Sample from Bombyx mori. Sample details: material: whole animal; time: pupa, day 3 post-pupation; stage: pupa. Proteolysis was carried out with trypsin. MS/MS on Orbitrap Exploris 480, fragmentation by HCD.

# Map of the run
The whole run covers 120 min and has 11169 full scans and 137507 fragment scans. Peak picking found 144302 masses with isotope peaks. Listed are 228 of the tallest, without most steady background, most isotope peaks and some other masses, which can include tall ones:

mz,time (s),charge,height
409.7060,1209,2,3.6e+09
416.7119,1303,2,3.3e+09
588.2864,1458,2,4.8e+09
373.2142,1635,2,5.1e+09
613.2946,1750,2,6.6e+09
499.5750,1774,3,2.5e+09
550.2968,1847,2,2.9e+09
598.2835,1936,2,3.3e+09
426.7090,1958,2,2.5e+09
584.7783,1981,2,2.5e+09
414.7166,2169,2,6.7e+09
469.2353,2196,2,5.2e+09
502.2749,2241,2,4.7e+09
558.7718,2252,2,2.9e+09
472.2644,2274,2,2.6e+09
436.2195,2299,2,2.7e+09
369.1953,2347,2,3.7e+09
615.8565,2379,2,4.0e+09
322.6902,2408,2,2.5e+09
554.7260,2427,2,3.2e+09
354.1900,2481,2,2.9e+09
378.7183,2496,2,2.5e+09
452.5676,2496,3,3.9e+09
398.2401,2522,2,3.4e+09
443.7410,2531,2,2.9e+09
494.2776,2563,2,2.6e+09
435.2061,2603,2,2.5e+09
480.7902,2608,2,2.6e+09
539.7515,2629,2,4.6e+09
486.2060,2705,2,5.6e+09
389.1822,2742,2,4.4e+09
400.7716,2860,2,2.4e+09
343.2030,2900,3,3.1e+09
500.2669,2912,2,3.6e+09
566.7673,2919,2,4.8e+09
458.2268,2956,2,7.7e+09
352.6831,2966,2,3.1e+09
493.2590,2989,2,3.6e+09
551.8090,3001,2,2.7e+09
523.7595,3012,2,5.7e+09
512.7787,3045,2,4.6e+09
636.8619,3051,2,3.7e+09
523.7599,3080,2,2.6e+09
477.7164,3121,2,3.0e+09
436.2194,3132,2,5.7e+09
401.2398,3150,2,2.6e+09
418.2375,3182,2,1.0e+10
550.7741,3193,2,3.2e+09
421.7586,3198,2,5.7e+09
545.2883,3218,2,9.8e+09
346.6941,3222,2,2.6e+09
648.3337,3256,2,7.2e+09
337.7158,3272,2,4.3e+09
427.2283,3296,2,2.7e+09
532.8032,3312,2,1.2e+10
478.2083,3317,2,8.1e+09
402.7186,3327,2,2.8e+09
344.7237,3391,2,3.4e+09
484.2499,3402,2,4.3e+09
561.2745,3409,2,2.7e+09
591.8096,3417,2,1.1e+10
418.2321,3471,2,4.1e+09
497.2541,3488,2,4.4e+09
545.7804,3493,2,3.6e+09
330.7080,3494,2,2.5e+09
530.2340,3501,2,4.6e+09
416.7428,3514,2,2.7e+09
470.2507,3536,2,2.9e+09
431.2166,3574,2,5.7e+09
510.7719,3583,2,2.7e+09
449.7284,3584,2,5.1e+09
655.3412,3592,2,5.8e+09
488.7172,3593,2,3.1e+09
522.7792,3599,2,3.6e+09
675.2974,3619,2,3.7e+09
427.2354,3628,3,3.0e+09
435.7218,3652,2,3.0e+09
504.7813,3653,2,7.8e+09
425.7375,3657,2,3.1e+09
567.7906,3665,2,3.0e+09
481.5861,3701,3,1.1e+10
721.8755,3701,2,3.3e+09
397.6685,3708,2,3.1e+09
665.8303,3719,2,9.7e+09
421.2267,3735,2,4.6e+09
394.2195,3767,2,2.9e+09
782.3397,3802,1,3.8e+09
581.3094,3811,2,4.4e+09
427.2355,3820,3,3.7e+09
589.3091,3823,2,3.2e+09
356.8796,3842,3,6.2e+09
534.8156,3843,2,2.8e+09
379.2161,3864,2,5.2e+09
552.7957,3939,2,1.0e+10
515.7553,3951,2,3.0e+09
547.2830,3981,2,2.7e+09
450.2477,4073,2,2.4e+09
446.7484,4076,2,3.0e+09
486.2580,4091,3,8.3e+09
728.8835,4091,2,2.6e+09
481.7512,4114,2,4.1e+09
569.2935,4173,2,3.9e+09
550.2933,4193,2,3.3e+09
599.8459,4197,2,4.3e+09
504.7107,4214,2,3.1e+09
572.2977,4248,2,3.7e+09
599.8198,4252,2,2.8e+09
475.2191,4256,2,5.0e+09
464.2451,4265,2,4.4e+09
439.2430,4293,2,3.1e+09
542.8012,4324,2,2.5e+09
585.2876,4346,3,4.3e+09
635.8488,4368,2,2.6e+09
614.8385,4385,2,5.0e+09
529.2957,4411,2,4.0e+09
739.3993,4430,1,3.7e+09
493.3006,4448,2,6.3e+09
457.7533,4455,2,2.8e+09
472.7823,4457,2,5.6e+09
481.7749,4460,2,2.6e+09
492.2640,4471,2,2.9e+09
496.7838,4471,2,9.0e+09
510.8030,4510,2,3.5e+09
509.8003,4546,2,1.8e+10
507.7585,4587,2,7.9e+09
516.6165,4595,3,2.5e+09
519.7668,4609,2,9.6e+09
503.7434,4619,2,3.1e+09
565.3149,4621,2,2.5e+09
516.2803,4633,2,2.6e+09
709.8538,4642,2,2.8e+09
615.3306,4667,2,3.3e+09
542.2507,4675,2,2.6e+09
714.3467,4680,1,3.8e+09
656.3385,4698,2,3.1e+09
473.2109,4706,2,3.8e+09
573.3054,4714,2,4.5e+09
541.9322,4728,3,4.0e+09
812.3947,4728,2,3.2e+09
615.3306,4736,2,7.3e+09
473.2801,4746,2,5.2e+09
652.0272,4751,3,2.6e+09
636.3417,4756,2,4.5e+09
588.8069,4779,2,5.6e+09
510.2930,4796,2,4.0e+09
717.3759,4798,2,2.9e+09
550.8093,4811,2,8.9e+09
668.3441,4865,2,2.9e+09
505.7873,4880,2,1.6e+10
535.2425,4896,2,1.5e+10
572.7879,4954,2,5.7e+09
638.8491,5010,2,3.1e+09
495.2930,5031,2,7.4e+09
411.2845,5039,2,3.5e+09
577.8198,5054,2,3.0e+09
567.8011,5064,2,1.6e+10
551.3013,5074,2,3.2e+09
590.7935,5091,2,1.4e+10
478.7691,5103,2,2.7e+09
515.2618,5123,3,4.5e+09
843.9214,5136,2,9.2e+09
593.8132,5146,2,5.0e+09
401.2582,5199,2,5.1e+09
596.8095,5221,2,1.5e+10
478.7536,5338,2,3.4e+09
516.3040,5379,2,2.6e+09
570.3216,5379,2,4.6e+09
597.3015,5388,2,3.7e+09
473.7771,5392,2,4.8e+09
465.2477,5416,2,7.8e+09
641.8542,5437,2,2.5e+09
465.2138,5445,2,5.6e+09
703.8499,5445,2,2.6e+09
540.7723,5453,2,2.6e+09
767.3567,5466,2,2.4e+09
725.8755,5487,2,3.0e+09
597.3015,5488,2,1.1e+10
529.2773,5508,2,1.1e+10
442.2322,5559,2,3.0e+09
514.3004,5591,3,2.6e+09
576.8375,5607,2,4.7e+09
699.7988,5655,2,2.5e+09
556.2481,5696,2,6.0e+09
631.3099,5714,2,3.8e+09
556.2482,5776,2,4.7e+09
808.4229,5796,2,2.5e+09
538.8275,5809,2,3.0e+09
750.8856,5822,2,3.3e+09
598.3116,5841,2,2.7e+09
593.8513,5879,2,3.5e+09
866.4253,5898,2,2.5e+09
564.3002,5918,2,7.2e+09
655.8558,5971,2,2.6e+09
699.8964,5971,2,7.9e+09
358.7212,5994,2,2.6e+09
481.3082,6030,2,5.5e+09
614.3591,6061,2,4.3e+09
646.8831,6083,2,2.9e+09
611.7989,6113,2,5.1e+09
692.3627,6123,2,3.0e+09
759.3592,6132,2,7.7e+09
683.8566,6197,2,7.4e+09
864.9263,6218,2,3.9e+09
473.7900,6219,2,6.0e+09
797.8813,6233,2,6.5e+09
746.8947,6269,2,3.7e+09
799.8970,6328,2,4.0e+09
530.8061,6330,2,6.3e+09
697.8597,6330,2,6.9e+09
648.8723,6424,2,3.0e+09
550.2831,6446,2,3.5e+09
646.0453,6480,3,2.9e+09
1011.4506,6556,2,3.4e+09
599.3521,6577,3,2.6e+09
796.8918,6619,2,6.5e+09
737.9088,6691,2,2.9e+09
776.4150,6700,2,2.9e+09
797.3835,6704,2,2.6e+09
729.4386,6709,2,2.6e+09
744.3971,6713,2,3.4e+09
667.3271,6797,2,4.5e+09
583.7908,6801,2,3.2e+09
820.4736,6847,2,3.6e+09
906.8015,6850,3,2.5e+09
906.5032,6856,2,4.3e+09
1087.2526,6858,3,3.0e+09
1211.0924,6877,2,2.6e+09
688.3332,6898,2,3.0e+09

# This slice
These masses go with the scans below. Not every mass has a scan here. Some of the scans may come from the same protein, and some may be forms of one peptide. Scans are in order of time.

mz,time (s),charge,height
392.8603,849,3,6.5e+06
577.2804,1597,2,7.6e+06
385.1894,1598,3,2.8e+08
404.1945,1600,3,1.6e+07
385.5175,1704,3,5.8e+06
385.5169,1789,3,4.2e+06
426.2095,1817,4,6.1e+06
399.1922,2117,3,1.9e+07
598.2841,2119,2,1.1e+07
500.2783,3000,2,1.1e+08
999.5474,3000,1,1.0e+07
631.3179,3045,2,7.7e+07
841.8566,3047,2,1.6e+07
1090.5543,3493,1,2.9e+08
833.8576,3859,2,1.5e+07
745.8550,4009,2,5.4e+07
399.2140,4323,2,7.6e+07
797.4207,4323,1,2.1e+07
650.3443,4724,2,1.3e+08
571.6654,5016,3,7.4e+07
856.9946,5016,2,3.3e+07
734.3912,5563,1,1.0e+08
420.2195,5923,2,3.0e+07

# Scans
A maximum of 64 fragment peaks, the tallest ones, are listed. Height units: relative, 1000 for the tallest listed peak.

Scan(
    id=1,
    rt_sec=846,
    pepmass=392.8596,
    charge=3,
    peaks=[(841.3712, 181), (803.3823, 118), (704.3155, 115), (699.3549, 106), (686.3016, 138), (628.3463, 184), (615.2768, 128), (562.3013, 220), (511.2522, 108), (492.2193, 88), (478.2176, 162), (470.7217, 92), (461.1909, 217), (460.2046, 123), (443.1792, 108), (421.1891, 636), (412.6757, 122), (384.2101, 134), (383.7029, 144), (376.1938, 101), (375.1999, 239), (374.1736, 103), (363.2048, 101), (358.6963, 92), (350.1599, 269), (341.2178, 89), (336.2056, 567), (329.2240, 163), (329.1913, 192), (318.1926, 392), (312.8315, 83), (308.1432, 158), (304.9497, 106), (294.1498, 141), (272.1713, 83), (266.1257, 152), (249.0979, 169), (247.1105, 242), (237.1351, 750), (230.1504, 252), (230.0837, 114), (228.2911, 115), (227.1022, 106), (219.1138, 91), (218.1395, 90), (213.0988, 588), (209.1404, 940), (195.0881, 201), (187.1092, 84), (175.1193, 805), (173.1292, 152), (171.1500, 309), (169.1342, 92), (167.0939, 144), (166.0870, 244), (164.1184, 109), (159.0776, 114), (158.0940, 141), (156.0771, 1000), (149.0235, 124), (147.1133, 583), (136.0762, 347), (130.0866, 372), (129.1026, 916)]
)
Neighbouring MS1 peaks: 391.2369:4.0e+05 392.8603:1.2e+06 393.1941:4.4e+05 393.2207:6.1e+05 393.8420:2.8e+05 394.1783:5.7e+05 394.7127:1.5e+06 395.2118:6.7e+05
Assigned peaks: y1 +H (156.0771) | y2 +G (213.0988) | y3 +H (350.1599) | y4 +Q (478.2176) | y5 +H (615.2768) | y5^2 (308.1432) | y7 +PE (841.3712) | y7^2 (421.1891) | y8^2 +V (470.7217) | b2 +HV (237.1351) | b3 +V (336.2056) | b5 +PE (562.3013) | b6 +H (699.3549) | b9^2 +QHG (511.2522) | y2-H2O (195.0881) | y4-H2O (460.2046) | y4-NH3 (461.1909) | y7-NH3^2 (412.6757) | b3-H2O (318.1926) | a2 (209.1404) | internal PE (227.1022) | internal HQ (266.1257) | internal PEHQ (492.2193) | internal PEHQHG (686.3016)
Assignment: HVVPEHQHGH, probability 99%
From: Putative cuticle protein (BmorCPR111, C0H6V3)

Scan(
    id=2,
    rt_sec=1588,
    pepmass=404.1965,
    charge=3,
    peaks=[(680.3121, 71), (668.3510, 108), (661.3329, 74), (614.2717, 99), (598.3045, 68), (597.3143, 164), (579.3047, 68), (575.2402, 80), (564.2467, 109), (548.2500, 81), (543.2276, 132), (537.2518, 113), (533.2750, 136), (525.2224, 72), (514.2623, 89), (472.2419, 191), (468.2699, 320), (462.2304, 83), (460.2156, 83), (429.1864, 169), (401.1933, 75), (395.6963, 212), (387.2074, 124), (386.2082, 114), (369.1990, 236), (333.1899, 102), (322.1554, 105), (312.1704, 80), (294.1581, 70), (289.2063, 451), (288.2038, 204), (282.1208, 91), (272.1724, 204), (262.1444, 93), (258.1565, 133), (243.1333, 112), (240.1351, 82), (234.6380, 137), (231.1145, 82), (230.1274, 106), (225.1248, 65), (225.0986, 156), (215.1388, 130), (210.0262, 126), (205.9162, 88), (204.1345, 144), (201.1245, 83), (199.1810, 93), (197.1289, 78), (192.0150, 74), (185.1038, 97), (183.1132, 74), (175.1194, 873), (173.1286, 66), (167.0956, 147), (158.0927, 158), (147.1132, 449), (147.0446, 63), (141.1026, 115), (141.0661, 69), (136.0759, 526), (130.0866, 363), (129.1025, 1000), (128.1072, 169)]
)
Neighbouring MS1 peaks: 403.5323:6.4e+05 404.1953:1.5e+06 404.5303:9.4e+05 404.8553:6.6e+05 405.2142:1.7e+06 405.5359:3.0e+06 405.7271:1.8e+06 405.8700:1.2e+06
Assigned peaks: y1 +R (175.1194) | y2 +H[+57.0215] (369.1990) | y2^2 (185.1038) | y3 +V (468.2699) | y3^2 (234.6380) | y4 +E (597.3143) | y5 +A (668.3510) | y9^2 (537.2518) | b2 +HS (225.0986) | b3 +G (282.1208) | b4 +F (429.1864) | b5 +N (543.2276) | b6 +A (614.2717) | y1-NH3 (158.0927) | y4-H2O (579.3047) | b5-H2O (525.2224) | a4 (401.1933)
Assignment: HSGFNAEVH[+57.0215]R, probability 90%
From: Putative cuticle protein (BmorCPR111, C0H6V3)

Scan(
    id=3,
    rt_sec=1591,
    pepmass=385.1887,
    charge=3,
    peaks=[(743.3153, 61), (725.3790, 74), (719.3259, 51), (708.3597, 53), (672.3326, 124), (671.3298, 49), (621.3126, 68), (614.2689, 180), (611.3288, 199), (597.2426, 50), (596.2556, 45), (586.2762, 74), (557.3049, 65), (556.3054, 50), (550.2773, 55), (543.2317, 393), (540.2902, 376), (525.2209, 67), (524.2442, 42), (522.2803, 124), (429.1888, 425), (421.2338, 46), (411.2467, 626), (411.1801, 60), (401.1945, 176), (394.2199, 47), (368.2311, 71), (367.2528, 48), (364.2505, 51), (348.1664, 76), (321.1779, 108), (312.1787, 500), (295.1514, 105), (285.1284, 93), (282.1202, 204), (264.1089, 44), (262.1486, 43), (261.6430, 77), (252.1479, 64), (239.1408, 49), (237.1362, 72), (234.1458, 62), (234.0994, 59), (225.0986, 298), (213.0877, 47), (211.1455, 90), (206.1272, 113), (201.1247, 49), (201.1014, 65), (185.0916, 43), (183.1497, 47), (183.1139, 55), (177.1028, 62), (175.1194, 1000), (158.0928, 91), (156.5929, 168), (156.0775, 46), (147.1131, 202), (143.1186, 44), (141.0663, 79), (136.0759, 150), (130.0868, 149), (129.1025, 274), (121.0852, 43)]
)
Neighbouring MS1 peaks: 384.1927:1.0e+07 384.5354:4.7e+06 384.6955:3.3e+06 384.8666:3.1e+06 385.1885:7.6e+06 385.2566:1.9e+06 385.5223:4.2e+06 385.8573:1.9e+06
Against scan 2, this peptide measures about 57.02 Da lighter. Shared peaks include scan 2's b2, b3, b4, b5, b6 and y1. Moved by the same mass, divided by the ion's charge: scan 2's y2 to 312.1787, y2^2 to 156.5929, y3 to 411.2467, y3^2 to 206.1272, y4 to 540.2902.
Assigned peaks: y1 +R (175.1194) | y2 +H (312.1787) | y2^2 (156.5929) | y3 +V (411.2467) | y3^2 (206.1272) | y4 +E (540.2902) | y5 +A (611.3288) | b2 +HS (225.0986) | b3 +G (282.1202) | b4 +F (429.1888) | b5 +N (543.2317) | b6 +A (614.2689) | b7 +E (743.3153) | y1-NH3 (158.0928) | y2-NH3 (295.1514) | y3-NH3 (394.2199) | y4-H2O (522.2803) | y4-H2O^2 (261.6430) | b3-H2O (264.1089) | b4-H2O (411.1801) | b5-H2O (525.2209) | b6-H2O (596.2556) | b6-NH3 (597.2426) | a4 (401.1945) | a6 (586.2762) | internal VH (237.1362)
Assignment: HSGFNAEVHR, probability 99%
From: Putative cuticle protein (BmorCPR111, C0H6V3)

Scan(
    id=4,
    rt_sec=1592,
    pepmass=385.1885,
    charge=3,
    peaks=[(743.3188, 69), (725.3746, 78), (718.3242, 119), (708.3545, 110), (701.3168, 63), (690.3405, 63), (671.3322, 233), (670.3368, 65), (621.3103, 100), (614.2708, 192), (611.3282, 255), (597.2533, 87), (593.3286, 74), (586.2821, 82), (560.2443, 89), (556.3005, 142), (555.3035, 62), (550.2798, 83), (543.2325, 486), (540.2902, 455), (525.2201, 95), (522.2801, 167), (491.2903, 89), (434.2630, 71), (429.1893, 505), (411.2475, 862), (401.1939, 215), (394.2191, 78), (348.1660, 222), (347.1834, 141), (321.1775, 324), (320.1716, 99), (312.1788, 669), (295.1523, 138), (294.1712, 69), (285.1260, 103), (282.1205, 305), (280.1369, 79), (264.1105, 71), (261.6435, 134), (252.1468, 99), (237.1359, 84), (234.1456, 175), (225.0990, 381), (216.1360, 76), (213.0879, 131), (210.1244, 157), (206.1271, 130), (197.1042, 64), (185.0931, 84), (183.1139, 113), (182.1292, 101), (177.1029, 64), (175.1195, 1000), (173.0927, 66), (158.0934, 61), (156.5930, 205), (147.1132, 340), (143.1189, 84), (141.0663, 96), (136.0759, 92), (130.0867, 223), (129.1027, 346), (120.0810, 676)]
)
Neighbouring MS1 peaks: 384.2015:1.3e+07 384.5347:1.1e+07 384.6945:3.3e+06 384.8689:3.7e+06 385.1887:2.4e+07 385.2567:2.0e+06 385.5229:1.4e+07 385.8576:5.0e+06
Same precursor as scan 3 and at about the same time. The peaks in common include that scan's b7, y1, y2, y2^2, y3, y3^2, y4 and y5.
Assigned peaks: y1 +R (175.1195) | y2 +H (312.1788) | y2^2 (156.5930) | y3 +V (411.2475) | y3^2 (206.1271) | y4 +E (540.2902) | y5 +A (611.3282) | y6 +N (725.3746) | b2 +HS (225.0990) | b3 +G (282.1205) | b4 +F (429.1893) | b5 +N (543.2325) | b6 +A (614.2708) | b7 +E (743.3188) | y1-NH3 (158.0934) | y2-NH3 (295.1523) | y3-NH3 (394.2191) | y4-H2O (522.2801) | y4-H2O^2 (261.6435) | b3-H2O (264.1105) | b5-H2O (525.2201) | a2 (197.1042) | a4 (401.1939) | internal VH (237.1359) | imm(F) (120.0810)
Assignment: HSGFNAEVHR, probability 99%
From: Putative cuticle protein (BmorCPR111, C0H6V3)

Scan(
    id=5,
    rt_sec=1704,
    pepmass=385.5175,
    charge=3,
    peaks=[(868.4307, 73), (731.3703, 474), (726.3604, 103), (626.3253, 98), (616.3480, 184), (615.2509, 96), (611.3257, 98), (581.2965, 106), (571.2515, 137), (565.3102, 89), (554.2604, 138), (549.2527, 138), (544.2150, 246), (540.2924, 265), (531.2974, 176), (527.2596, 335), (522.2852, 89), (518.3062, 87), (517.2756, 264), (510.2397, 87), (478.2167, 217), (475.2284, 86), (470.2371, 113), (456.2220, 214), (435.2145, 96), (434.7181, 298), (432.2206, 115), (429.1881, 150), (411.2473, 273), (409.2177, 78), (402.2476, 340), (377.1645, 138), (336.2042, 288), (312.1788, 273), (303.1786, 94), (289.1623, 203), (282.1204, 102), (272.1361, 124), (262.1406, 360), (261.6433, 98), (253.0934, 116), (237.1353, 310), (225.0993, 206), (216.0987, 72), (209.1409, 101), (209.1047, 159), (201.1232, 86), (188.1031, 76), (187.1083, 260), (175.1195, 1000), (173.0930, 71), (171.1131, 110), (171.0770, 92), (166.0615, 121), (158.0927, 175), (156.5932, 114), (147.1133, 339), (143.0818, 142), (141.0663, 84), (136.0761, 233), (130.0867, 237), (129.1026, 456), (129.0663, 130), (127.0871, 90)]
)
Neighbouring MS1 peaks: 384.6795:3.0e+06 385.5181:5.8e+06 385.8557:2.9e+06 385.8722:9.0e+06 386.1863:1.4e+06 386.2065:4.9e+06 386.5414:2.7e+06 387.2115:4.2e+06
Against scan 3, the neutral mass is about 0.99 Da heavier. Recurring here: scan 3's b3, b4, y1, y2, y2^2, y3, y4 and y5. Shifted by that mass: that scan's b5 to 544.2150, b6 to 615.2509.
Assigned peaks: y1 +R (175.1195) | y2 +H (312.1788) | y2^2 (156.5932) | y3 +V (411.2473) | y4 +E (540.2924) | y5 +A (611.3257) | y6 +N[+0.9840] (726.3604) | b2 +HS (225.0993) | b3 +G (282.1204) | b4 +F (429.1881) | b5 +N[+0.9840] (544.2150) | b6 +A (615.2509) | y1-NH3 (158.0927) | y4-H2O (522.2852) | y4-H2O^2 (261.6433)
Assignment: HSGFN[+0.9840]AEVHR, probability 99%
From: Putative cuticle protein (BmorCPR111, C0H6V3)

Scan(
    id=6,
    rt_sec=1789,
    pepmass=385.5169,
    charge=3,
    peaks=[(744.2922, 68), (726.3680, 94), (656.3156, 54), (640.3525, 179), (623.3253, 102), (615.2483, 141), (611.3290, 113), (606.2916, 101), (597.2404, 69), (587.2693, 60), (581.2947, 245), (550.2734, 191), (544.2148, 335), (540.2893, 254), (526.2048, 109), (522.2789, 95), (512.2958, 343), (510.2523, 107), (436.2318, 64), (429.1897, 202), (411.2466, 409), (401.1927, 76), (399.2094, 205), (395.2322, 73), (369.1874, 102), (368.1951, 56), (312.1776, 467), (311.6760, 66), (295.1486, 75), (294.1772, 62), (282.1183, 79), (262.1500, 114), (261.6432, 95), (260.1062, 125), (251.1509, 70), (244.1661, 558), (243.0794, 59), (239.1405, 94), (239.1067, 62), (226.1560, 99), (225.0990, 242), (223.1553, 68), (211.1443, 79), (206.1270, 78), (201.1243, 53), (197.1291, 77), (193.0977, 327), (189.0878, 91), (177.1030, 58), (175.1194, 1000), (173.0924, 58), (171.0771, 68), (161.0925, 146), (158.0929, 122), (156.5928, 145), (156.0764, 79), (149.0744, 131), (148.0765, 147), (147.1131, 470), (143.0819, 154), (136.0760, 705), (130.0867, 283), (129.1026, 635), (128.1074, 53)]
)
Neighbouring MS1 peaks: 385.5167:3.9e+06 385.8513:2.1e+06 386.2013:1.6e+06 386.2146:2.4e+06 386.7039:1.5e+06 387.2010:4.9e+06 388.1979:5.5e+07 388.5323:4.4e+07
Same precursor as scan 5. Shared peaks include scan 5's b5, b6, y1, y2, y2^2, y3, y4 and y5.
Assigned peaks: y1 +R (175.1194) | y2 +H (312.1776) | y2^2 (156.5928) | y3 +V (411.2466) | y3^2 (206.1270) | y4 +E (540.2893) | y5 +A (611.3290) | b2 +HS (225.0990) | b3 +G (282.1183) | b4 +F (429.1897) | b5 +N[+0.9840] (544.2148) | b6 +A (615.2483) | b7 +E (744.2922) | y1-NH3 (158.0929) | y2-NH3 (295.1486) | y2-NH3^2 (148.0765) | y4-H2O (522.2789) | y4-H2O^2 (261.6432) | b5-H2O (526.2048) | b6-H2O (597.2404) | a4 (401.1927)
Assignment: HSGFN[+0.9840]AEVHR, probability 99%
From: Putative cuticle protein (BmorCPR111, C0H6V3)

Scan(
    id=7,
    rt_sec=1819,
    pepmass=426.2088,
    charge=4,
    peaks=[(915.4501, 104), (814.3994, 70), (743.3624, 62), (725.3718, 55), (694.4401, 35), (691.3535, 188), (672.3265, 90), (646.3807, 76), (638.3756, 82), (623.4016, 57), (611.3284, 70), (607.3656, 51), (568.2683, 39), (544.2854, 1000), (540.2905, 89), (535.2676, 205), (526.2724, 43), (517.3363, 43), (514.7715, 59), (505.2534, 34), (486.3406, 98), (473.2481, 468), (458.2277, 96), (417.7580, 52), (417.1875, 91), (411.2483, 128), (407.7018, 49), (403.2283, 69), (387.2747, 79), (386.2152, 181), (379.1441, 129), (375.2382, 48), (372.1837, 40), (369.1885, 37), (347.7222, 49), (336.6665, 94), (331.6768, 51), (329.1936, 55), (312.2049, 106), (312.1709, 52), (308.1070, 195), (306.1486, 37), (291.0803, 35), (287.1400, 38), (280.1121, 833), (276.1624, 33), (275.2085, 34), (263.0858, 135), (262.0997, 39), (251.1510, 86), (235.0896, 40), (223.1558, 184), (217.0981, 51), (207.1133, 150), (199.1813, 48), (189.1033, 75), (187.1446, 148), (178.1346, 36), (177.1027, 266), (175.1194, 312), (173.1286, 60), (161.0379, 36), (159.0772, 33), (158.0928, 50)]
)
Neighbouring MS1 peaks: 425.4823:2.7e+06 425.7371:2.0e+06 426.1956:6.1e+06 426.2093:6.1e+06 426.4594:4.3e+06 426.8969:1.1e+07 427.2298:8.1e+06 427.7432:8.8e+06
Compared with scan 3, the neutral mass is about 548.26 Da heavier. The peaks in common include scan 3's y1, y3, y4 and y5.
Assigned peaks: y1 +R (175.1194) | y3 +VH (411.2483) | y4 +E (540.2905) | y5 +A (611.3284) | y6 +N (725.3718) | b3 +YAA (306.1486) | y1-NH3 (158.0928) | b2-H2O (217.0981) | a2 (207.1133)
Assignment: YAADKHSGFNAEVHR, probability 90%
From: Putative cuticle protein (BmorCPR111, C0H6V3)
Likely interfering peptide: HIITAAHC[+57.0215]VTR/3 at m/z 426.90, with b2 (251.1510) | y3 (375.2382) | y4 (535.2676) | y5 (672.3265) | y6 (743.3624) | y7 (814.3994) | y8 (915.4501)

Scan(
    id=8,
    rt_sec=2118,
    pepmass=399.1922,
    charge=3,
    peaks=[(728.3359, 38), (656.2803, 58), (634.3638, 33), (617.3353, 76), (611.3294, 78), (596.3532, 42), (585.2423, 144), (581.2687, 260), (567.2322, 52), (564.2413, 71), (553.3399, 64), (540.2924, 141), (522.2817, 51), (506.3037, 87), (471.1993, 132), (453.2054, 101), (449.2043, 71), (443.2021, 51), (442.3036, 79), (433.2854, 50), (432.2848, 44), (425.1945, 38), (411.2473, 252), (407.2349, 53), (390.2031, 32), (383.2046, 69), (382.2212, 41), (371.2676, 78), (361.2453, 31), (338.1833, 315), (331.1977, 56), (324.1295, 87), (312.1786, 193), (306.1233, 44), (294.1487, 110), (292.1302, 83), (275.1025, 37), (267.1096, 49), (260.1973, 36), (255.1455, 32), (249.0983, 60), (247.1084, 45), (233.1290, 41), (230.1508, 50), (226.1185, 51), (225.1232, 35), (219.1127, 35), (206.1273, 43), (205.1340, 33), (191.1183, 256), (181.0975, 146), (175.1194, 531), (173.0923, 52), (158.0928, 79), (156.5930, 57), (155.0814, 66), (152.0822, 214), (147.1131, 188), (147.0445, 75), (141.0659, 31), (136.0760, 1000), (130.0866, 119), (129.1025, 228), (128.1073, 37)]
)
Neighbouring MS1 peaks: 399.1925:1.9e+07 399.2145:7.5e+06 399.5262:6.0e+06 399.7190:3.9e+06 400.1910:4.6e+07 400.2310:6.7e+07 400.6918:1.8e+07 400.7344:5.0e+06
Against scan 3, the neutral mass is about 42.01 Da heavier. Shared peaks include scan 3's y1, y2, y2^2, y3, y3^2, y4 and y5. Shifted by that mass: that scan's b2 to 267.1096, b3 to 324.1295, b4 to 471.1993, b5 to 585.2423, b6 to 656.2803.
Assigned peaks: y1 +R (175.1194) | y2 +H (312.1786) | y2^2 (156.5930) | y3 +V (411.2473) | y3^2 (206.1273) | y4 +E (540.2924) | y5 +A (611.3294) | b2 +[+42.0106]-HS (267.1096) | b3 +G (324.1295) | b4 +F (471.1993) | b5 +N (585.2423) | b6 +A (656.2803) | y1-NH3 (158.0928) | y4-H2O (522.2817) | b2-H2O (249.0983) | b3-H2O (306.1233) | b5-H2O (567.2322) | a1 (152.0822) | a4 (443.2021) | internal SGF (292.1302)
Assignment: [+42.0106]-HSGFNAEVHR, probability 85%; else none of these, probability 15%
From: Putative cuticle protein (BmorCPR111, C0H6V3)

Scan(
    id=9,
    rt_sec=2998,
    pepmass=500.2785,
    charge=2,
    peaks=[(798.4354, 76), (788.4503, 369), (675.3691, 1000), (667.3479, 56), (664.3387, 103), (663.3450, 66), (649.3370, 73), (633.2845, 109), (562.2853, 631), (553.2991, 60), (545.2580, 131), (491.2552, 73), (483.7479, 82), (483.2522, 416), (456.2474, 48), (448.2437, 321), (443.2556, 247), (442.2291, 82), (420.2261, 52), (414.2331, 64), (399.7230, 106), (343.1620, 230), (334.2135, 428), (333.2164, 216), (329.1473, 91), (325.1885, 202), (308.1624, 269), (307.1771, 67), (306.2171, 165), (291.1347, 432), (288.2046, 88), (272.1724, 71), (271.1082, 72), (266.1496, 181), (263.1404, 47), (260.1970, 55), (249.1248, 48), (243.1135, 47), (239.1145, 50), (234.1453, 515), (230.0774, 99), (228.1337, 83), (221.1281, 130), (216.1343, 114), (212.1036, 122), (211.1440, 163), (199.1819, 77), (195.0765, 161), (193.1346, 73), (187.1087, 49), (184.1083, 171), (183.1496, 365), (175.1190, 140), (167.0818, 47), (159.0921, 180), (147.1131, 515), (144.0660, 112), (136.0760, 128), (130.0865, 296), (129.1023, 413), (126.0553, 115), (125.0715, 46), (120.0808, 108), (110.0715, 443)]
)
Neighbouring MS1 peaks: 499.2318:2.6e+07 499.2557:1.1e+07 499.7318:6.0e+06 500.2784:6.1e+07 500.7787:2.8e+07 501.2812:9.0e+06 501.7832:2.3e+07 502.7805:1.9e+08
Assigned peaks: y1 +K (147.1131) | y2 +S (234.1453) | y3 +V (333.2164) | y4 +D (448.2437) | y5 +N (562.2853) | y6 +L (675.3691) | y7 +I (788.4503) | y8^2 +P (443.2556) | b2 +NP (212.1036) | b3 +I (325.1885) | b6 +LND (667.3479) | y1-H2O (129.1023) | y1-NH3 (130.0865) | y2-H2O (216.1343) | y5-NH3 (545.2580) | b2-NH3 (195.0765) | b3-H2O (307.1771) | b3-NH3 (308.1624) | b6-H2O (649.3370) | a2 (184.1083) | internal PI-CO (183.1496) | internal VS (187.1087) | internal PI (211.1440) | internal LN (228.1337) | internal ND (230.0774) | internal NDV (329.1473) | internal LND (343.1620) | internal LNDV (442.2291) | internal ILND (456.2474) | internal PILND (553.2991)
Assignment: NPILNDVSK, probability 99%
From: Lipocalin/cytosolic fatty-acid binding domain-containing protein (101745319, A0A8R2AL07)

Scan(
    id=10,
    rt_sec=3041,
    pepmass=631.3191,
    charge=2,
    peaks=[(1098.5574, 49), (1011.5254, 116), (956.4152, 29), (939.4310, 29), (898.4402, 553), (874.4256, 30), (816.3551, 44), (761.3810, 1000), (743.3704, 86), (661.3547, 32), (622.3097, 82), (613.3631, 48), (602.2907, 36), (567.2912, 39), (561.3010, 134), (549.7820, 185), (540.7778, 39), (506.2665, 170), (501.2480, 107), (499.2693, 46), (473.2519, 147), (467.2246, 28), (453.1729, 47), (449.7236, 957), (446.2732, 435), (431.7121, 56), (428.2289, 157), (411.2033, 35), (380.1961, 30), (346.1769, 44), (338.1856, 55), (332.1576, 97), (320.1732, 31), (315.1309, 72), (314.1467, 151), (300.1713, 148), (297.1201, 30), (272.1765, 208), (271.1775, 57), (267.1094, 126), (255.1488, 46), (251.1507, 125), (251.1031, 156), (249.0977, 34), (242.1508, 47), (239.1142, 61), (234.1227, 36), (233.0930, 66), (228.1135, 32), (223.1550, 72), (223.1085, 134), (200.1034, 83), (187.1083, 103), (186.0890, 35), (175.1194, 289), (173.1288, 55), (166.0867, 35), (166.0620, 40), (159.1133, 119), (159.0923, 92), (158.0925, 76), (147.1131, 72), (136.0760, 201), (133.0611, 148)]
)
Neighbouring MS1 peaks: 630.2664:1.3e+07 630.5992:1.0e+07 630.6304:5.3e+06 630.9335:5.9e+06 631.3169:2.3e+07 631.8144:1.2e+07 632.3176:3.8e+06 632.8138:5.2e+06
Assigned peaks: y1 +R (175.1194) | y4 +GTI (446.2732) | y5 +D (561.3010) | y7 +EA (761.3810) | y8 +H (898.4402) | y8^2 (449.7236) | y9 +L (1011.5254) | y9^2 (506.2665) | y10 +S (1098.5574) | y10^2 (549.7820) | b2 +YS (251.1031) | b4 +LH (501.2480) | b7 +EAD (816.3551) | y1-NH3 (158.0925) | y2-NH3 (271.1775) | y7-H2O (743.3704) | y10-H2O^2 (540.7778) | b2-H2O (233.0930) | b3-H2O (346.1769) | b9-H2O (956.4152) | a2 (223.1085) | a4 (473.2519) | precursor-H2O^2 (622.3097) | internal LH-CO (223.1550) | internal HE-CO (239.1142) | internal HE-H2O (249.0977) | internal LH (251.1507) | internal HE (267.1094) | internal SLH-H2O (320.1732) | internal SLH (338.1856) | internal LHE (380.1961) | internal HEAD (453.1729) | internal SLHE (467.2246) | imm(Y) (136.0760)
Assignment: YSLHEADGTIR, probability 90%
From: Putative cuticle protein (BmorCPR111, C0H6V3)

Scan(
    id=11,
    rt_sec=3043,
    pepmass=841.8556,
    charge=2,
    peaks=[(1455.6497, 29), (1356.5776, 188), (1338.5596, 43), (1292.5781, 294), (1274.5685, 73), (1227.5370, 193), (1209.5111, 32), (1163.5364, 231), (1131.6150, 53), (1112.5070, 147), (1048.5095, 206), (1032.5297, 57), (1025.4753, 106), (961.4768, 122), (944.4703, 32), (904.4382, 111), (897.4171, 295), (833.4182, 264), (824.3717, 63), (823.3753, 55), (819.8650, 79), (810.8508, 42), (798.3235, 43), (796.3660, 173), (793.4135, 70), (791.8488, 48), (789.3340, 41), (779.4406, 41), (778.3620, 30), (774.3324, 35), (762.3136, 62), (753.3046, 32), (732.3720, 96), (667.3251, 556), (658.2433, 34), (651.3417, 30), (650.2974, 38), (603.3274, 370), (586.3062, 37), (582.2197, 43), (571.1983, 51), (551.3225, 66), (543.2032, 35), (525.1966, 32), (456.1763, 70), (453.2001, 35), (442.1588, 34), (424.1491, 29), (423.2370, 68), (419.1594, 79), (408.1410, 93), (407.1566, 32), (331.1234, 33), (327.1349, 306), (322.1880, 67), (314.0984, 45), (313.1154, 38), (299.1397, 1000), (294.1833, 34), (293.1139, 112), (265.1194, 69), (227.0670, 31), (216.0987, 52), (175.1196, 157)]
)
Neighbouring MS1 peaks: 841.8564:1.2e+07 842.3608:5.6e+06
Assigned peaks: y1 +R (175.1196) | y2 +F (322.1880) | y3 +T (423.2370) | y5 +PM[+15.9949] (667.3251) | y6 +E (796.3660) | y7 +T (897.4171) | y8 +Q (1025.4753) | y9 +S (1112.5070) | y10 +D (1227.5370) | y11 +E (1356.5776) | b2 +YY (327.1349) | b3 +E (456.1763) | b5 +DS (658.2433) | y5-CH4SO (603.3274) | y5-NH3 (650.2974) | y6-CH4SO (732.3720) | y6-H2O (778.3620) | y7-CH4SO (833.4182) | y8-CH4SO (961.4768) | y9-CH4SO (1048.5095) | y10-CH4SO (1163.5364) | y11-CH4SO (1292.5781) | y11-H2O (1338.5596) | y12-CH4SO (1455.6497) | a2 (299.1397) | internal SQ (216.0987) | internal YE-CO (265.1194) | internal YE (293.1139) | internal DSQ-H2O (313.1154) | internal DSQ (331.1234) | internal YED (408.1410)
Assignment: YYEDSQTEPM[+15.9949]TFR, probability 99%
From: Lipocalin/cytosolic fatty-acid binding domain-containing protein (101745319, A0A8R2AL07)

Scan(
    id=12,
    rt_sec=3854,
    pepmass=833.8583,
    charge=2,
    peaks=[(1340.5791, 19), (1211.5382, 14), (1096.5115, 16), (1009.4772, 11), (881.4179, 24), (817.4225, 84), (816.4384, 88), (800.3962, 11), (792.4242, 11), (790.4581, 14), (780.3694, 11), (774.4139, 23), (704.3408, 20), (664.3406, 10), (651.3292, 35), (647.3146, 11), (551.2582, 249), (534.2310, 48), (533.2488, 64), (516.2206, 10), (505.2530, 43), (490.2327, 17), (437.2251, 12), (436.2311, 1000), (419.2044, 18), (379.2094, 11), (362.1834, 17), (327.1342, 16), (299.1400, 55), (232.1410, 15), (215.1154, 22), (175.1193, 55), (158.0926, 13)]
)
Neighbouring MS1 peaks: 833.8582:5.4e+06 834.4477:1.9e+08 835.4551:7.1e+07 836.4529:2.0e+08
Against scan 11, this peptide measures about 15.99 Da lighter. Recurring here: that scan's b2 and y1. Shifted by that mass: that scan's y5 to 651.3292, y6 to 780.3694, y7 to 881.4179, y8 to 1009.4772, y9 to 1096.5115.
Assigned peaks: y1 +R (175.1193) | y5 (651.3292) | y6 +E (780.3694) | y7 +T (881.4179) | y8 +Q (1009.4772) | y9 +S (1096.5115) | y10 +D (1211.5382) | y11 +E (1340.5791) | b2 +YY (327.1342) | y1-NH3 (158.0926) | a2 (299.1400)
Assignment: YYEDSQTEPMTFR, probability 90%
From: Lipocalin/cytosolic fatty-acid binding domain-containing protein (101745319, A0A8R2AL07)

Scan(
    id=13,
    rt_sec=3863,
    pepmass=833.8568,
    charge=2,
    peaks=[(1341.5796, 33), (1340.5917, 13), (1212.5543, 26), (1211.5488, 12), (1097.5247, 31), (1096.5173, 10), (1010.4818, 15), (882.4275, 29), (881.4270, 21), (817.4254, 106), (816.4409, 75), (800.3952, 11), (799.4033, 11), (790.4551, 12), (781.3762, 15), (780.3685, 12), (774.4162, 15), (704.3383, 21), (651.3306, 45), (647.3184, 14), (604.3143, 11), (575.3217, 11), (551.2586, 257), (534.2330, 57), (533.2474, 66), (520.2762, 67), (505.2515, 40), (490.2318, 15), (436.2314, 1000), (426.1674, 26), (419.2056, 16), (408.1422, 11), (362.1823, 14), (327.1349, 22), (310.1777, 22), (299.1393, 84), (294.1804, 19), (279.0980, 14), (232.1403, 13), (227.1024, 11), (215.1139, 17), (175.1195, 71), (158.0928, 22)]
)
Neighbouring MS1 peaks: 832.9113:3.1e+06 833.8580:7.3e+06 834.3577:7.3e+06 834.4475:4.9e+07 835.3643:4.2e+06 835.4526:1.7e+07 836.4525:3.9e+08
Same precursor as scan 12 and at about the same time. Recurring here: that scan's b2, y1, y5, y6, y7, y9, y10 and y11.
Assigned peaks: y1 +R (175.1195) | y5 (651.3306) | y6 +E (780.3685) | y7 +T (881.4270) | y8^2 +Q (505.2515) | y9 +S (1096.5173) | y10 +D (1211.5488) | y11 +E (1340.5917) | b2 +YY (327.1349) | y1-NH3 (158.0928) | a2 (299.1393)
Assignment: YYEDSQTEPMTFR, probability 90%
From: Lipocalin/cytosolic fatty-acid binding domain-containing protein (101745319, A0A8R2AL07)

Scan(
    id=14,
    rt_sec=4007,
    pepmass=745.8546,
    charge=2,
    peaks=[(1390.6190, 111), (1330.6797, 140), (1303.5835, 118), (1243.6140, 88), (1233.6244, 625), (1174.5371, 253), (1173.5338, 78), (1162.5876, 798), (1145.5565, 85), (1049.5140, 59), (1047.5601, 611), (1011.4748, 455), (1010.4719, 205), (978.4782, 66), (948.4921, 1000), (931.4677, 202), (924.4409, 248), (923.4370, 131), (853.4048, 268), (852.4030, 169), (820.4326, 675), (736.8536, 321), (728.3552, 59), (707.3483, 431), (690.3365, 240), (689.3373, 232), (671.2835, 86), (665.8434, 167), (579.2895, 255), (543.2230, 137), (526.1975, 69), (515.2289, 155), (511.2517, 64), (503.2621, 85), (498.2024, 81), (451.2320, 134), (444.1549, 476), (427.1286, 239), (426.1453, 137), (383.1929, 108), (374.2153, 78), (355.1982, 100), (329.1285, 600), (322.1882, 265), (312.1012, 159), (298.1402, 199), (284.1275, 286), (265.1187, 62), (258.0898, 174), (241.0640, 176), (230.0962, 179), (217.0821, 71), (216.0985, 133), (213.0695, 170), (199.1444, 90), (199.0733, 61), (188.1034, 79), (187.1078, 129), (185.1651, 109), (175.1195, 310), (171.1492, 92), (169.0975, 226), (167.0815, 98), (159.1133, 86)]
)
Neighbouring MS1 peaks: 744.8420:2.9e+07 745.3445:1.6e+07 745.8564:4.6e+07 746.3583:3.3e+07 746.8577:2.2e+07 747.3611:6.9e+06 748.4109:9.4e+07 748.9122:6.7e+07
Assigned peaks: y1 +R (175.1195) | y2 +F (322.1882) | y3 +E (451.2320) | y4 +Q (579.2895) | y5 +Q (707.3483) | y6 +L (820.4326) | y7 +Q (948.4921) | y8 +V (1047.5601) | y9 +D (1162.5876) | y10 +A (1233.6244) | y11 +P (1330.6797) | y11^2 (665.8434) | b2 +C[+57.0215]P (258.0898) | b3 +A (329.1285) | b4 +D (444.1549) | b5 +V (543.2230) | b6 +Q (671.2835) | y5-H2O (689.3373) | y7-NH3 (931.4677) | y9-NH3 (1145.5565) | b4-H2O (426.1453) | a2 (230.0962) | a5 (515.2289) | precursor-H2O^2 (736.8536) | internal PA (169.0975) | internal PADV (383.1929) | internal PADVQ (511.2517)
Assignment: C[+57.0215]PADVQLQQEFR, probability 99%
From: Lipocalin/cytosolic fatty-acid binding domain-containing protein (101745319, A0A8R2AL07)
Likely interfering peptide: VSEYSAYWEQAR/2 at m/z 744.84, with b2 (187.1078) | y3 (374.2153) | y4 (503.2621) | y6 (852.4030) | y7 (923.4370) | y8 (1010.4719) | y9 (1173.5338)

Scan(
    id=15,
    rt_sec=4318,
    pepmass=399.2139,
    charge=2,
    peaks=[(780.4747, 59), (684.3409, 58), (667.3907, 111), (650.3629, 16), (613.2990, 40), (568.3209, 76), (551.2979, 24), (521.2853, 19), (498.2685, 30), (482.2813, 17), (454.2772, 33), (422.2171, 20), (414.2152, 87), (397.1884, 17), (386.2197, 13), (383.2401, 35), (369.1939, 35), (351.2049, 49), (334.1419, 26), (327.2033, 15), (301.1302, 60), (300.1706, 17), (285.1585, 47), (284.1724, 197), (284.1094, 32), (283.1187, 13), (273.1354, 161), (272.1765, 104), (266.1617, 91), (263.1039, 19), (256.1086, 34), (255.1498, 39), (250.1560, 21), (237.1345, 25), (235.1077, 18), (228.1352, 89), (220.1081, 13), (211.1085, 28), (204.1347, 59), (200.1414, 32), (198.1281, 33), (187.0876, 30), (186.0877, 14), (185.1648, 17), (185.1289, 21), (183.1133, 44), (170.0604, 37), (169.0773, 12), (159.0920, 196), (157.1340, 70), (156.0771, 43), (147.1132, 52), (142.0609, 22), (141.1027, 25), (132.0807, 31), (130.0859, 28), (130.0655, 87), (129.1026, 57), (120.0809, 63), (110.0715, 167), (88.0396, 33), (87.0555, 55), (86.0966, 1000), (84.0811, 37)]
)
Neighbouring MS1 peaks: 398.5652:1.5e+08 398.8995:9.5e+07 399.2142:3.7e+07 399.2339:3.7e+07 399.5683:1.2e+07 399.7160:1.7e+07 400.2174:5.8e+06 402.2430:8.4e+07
Assigned peaks: y1 +K (147.1132) | y2 +G (204.1347) | y3 +F (351.2049) | y4 +F (498.2685) | y5 +D (613.2990) | y6 +A (684.3409) | b2 +LA (185.1289) | y1-H2O (129.1026) | y1-NH3 (130.0859) | a2 (157.1340) | internal ADF (334.1419) | imm(K-NH3) (84.0811) | imm(L/I) (86.0966) | imm(D) (88.0396) | imm(F) (120.0809)
Assignment: LADFFGK, probability 99%
From: Lipocalin/cytosolic fatty-acid binding domain-containing protein (101745319, A0A8R2AL07)
Likely interfering peptide: INWIVNAVHK/3 at m/z 398.57, with b2 (228.1352) | y2 (284.1724) | y3 (383.2401) | b3 (414.2152) | y4 (454.2772) | y5 (568.3209) | y6 (667.3907) | y7 (780.4747)

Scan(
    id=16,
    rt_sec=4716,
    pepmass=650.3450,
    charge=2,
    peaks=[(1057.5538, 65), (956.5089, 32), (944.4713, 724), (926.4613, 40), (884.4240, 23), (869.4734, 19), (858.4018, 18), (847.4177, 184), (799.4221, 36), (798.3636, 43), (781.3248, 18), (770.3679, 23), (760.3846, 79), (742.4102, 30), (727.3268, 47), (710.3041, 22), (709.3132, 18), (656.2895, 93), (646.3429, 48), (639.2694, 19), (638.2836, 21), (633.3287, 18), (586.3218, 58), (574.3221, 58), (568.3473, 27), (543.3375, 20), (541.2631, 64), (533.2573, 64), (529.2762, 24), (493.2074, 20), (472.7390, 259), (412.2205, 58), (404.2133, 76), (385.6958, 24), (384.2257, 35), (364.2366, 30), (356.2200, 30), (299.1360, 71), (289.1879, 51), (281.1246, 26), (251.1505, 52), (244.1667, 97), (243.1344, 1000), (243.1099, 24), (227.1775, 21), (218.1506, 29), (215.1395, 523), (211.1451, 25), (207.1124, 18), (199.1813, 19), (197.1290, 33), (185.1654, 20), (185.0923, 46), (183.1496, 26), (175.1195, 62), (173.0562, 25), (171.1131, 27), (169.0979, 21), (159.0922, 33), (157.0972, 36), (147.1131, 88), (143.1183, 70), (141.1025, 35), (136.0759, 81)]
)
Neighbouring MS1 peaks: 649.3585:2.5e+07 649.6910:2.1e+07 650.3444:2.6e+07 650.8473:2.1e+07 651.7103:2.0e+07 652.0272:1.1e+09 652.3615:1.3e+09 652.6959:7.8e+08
Assigned peaks: y1 +K (147.1131) | y2 +A (218.1506) | y3 +A (289.1879) | y4 +D (404.2133) | y5 +E (533.2573) | y6 +L (646.3429) | y7 +N (760.3846) | y8 +S (847.4177) | y9 +P (944.4713) | y9^2 (472.7390) | y10 +I (1057.5538) | y10^2 (529.2762) | b2 +LE (243.1344) | b3 +I (356.2200) | y9-H2O (926.4613) | a2 (215.1395) | internal PS-CO (157.0972) | internal IP-CO (183.1496) | internal PS (185.0923) | internal IP (211.1451) | internal PSN-H2O (281.1246) | internal PSN (299.1360) | internal IPSN (412.2205) | internal PSNLE (541.2631) | internal PSNLED (656.2895)
Assignment: LEIPSNLEDAAK, probability 99%
From: Lipocalin/cytosolic fatty-acid binding domain-containing protein (101745319, A0A8R2AL07)

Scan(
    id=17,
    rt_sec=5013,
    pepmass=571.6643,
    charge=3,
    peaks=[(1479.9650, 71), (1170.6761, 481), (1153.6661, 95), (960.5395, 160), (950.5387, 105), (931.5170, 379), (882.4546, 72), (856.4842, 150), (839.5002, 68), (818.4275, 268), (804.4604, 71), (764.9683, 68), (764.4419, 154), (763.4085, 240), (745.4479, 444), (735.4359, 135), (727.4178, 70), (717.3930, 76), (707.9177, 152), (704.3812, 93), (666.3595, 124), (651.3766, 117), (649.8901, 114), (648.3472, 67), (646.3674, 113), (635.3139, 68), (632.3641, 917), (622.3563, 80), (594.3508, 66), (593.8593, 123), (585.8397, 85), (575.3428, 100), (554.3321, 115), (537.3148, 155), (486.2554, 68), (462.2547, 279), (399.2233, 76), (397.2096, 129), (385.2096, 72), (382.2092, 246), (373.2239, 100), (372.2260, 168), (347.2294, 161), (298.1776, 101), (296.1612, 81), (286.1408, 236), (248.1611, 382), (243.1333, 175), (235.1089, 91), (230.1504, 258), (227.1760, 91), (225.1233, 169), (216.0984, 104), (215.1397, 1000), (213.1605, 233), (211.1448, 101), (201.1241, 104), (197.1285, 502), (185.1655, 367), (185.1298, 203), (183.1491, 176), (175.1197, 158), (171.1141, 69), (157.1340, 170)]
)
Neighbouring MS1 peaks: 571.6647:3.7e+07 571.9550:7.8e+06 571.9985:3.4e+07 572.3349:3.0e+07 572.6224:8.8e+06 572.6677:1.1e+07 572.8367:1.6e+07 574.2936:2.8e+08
Assigned peaks: y2 +TK (248.1611) | y3 +V (347.2294) | y4 +D (462.2547) | y5 +I (575.3428) | y6 +G (632.3641) | y7 +L (745.4479) | y7^2 (373.2239) | y9 +SQ (960.5395) | y10^2 +L (537.3148) | y11 +P (1170.6761) | y11^2 (585.8397) | y12^2 +K (649.8901) | b2 +EL (243.1333) | y2-H2O (230.1504) | y8-NH3 (856.4842) | y14-NH3^2 (727.4178) | b2-H2O (225.1233) | b3-H2O (296.1612) | b4-H2O (397.2096) | b6-H2O (622.3563) | b7-H2O (735.4359) | b9-H2O (950.5387) | a2 (215.1397) | internal LA-CO (157.1340) | internal LG (171.1141) | internal PL-CO (183.1491) | internal LA (185.1298) | internal LS (201.1241) | internal PL (211.1448) | internal SQ (216.0984) | internal GID (286.1408) | internal PLS (298.1776) | internal GIDV (385.2096) | internal LGID (399.2233)
Assignment: ELATKPLSQLGIDVTK, probability 99%
From: Lipocalin/cytosolic fatty-acid binding domain-containing protein (101745319, A0A8R2AL07)

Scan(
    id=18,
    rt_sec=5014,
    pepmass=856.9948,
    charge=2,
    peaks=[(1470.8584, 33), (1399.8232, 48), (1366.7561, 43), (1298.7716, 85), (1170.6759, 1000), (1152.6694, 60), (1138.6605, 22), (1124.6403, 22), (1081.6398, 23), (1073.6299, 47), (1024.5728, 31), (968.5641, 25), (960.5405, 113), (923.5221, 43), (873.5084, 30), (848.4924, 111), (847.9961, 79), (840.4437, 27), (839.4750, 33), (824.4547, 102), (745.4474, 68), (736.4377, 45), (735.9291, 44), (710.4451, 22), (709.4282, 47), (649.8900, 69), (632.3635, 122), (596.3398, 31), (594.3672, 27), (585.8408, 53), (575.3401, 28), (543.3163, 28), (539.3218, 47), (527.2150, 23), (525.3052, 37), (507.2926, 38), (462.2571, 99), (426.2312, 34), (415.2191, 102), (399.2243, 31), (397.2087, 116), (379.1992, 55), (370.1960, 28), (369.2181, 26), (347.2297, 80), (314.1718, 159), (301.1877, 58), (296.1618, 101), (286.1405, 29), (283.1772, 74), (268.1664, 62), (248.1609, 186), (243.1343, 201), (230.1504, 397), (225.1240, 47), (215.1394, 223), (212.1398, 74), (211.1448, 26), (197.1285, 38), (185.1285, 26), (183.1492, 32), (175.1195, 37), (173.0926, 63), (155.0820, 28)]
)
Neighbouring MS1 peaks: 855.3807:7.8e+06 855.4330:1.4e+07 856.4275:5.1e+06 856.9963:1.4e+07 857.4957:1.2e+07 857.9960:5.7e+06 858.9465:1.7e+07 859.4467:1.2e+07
Same neutral mass as scan 17, at another charge and at about the same time. Shared peaks include scan 17's y4, y5, y6, y7, y9, y11, y11^2 and y12^2.
Assigned peaks: y2 +TK (248.1609) | y3 +V (347.2297) | y4 +D (462.2571) | y5 +I (575.3401) | y6 +G (632.3635) | y7 +L (745.4474) | y8 +Q (873.5084) | y9 +S (960.5405) | y10 +L (1073.6299) | y11 +P (1170.6759) | y11^2 (585.8408) | y12 +K (1298.7716) | y12^2 (649.8900) | y13 +T (1399.8232) | y14 +A (1470.8584) | y14^2 (735.9291) | b2 +EL (243.1343) | b3 +A (314.1718) | b4 +T (415.2191) | b5 +K (543.3163) | b11 (1138.6605) | b13 +ID (1366.7561) | y2-H2O (230.1504) | y11-H2O (1152.6694) | b2-H2O (225.1240) | b3-H2O (296.1618) | b4-H2O (397.2087) | b5-H2O (525.3052) | a2 (215.1394) | precursor-H2O^2 (847.9961) | internal AT-H2O (155.0820) | internal AT (173.0926) | internal PL-CO (183.1492) | internal LA (185.1285) | internal PL (211.1448) | internal ATK-H2O (283.1772) | internal GID (286.1405) | internal ATK (301.1877) | internal LGID (399.2243) | internal PLSQL (539.3218) | internal PLSQLG (596.3398) | precursor-H2O^2+i (848.4924)
Assignment: ELATKPLSQLGIDVTK, probability 99%
From: Lipocalin/cytosolic fatty-acid binding domain-containing protein (101745319, A0A8R2AL07)

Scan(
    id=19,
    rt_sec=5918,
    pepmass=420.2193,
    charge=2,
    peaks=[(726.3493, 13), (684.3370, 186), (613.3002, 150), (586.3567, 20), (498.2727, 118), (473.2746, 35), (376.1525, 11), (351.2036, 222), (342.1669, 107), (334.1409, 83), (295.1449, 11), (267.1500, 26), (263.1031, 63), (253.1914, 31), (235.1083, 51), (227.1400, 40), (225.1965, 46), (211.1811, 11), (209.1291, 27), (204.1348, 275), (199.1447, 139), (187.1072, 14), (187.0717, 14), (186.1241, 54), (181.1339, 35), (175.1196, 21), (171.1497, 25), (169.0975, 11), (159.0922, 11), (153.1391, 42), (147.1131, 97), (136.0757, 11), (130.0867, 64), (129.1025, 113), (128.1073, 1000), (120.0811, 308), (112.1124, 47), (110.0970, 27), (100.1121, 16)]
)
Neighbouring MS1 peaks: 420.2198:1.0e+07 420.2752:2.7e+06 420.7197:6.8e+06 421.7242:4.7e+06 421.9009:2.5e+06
Compared with scan 15, this peptide measures about 42.01 Da heavier. Shared peaks include that scan's y1, y2, y3, y4, y5 and y6. Shifted by that mass: that scan's b2 to 227.1400.
Assigned peaks: y1 +K (147.1131) | y2 +G (204.1348) | y3 +F (351.2036) | y4 +F (498.2727) | y5 +D (613.3002) | y6 +A (684.3370) | b2 +[+42.0106]-LA (227.1400) | b3 +D (342.1669) | y1-H2O (129.1025) | y1-NH3 (130.0867) | y2-H2O (186.1241) | y2-NH3 (187.1072) | b2-H2O (209.1291) | a1 (128.1073) | a2 (199.1447) | internal AD (187.0717) | internal DF-CO (235.1083) | internal DF (263.1031) | internal FF-CO (267.1500) | internal FF (295.1449) | internal ADF (334.1409) | imm(F) (120.0811)
Assignment: [+42.0106]-LADFFGK, probability 85%; else none of these, probability 15%
From: Lipocalin/cytosolic fatty-acid binding domain-containing protein (101745319, A0A8R2AL07)

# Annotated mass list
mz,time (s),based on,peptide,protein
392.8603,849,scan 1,HVVPEHQHGH,BmorCPR111
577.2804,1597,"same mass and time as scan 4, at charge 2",HSGFNAEVHR,BmorCPR111
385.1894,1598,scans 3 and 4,HSGFNAEVHR,BmorCPR111
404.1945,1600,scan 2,HSGFNAEVH[+57.0215]R,BmorCPR111
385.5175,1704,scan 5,HSGFN[+0.9840]AEVHR,BmorCPR111
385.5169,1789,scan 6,HSGFN[+0.9840]AEVHR,BmorCPR111
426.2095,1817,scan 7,YAADKHSGFNAEVHR,BmorCPR111
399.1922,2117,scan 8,[+42.0106]-HSGFNAEVHR,BmorCPR111
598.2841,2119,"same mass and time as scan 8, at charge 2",[+42.0106]-HSGFNAEVHR,BmorCPR111
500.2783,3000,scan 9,NPILNDVSK,Lipocalin/cytosolic fatty-acid binding domain-containing protein (A0A8R2AL07)
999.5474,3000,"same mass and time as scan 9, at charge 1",NPILNDVSK,Lipocalin/cytosolic fatty-acid binding domain-containing protein (A0A8R2AL07)
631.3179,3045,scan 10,YSLHEADGTIR,BmorCPR111
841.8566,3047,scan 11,YYEDSQTEPM[+15.9949]TFR,Lipocalin/cytosolic fatty-acid binding domain-containing protein (A0A8R2AL07)
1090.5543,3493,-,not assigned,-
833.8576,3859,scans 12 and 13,YYEDSQTEPMTFR,Lipocalin/cytosolic fatty-acid binding domain-containing protein (A0A8R2AL07)
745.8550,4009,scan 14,C[+57.0215]PADVQLQQEFR,Lipocalin/cytosolic fatty-acid binding domain-containing protein (A0A8R2AL07)
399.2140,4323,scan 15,LADFFGK,Lipocalin/cytosolic fatty-acid binding domain-containing protein (A0A8R2AL07)
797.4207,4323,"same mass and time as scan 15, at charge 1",LADFFGK,Lipocalin/cytosolic fatty-acid binding domain-containing protein (A0A8R2AL07)
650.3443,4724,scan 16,LEIPSNLEDAAK,Lipocalin/cytosolic fatty-acid binding domain-containing protein (A0A8R2AL07)
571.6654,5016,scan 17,ELATKPLSQLGIDVTK,Lipocalin/cytosolic fatty-acid binding domain-containing protein (A0A8R2AL07)
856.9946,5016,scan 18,ELATKPLSQLGIDVTK,Lipocalin/cytosolic fatty-acid binding domain-containing protein (A0A8R2AL07)
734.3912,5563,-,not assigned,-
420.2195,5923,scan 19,[+42.0106]-LADFFGK,Lipocalin/cytosolic fatty-acid binding domain-containing protein (A0A8R2AL07)

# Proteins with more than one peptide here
- Scans 1, 2, 3, 4, 5, 6, 7, 8 and 10: 4 peptides of Putative cuticle protein (BmorCPR111, C0H6V3). These scans cover residues 151-161, 165-179 and 185-194 of its 194 residues.
- Scans 9, 11, 12, 13, 14, 15, 16, 17, 18 and 19: 6 peptides of Lipocalin/cytosolic fatty-acid binding domain-containing protein (101745319, A0A8R2AL07). These scans cover residues 25-43, 92-103, 159-183 and 196-208 of its 213 residues.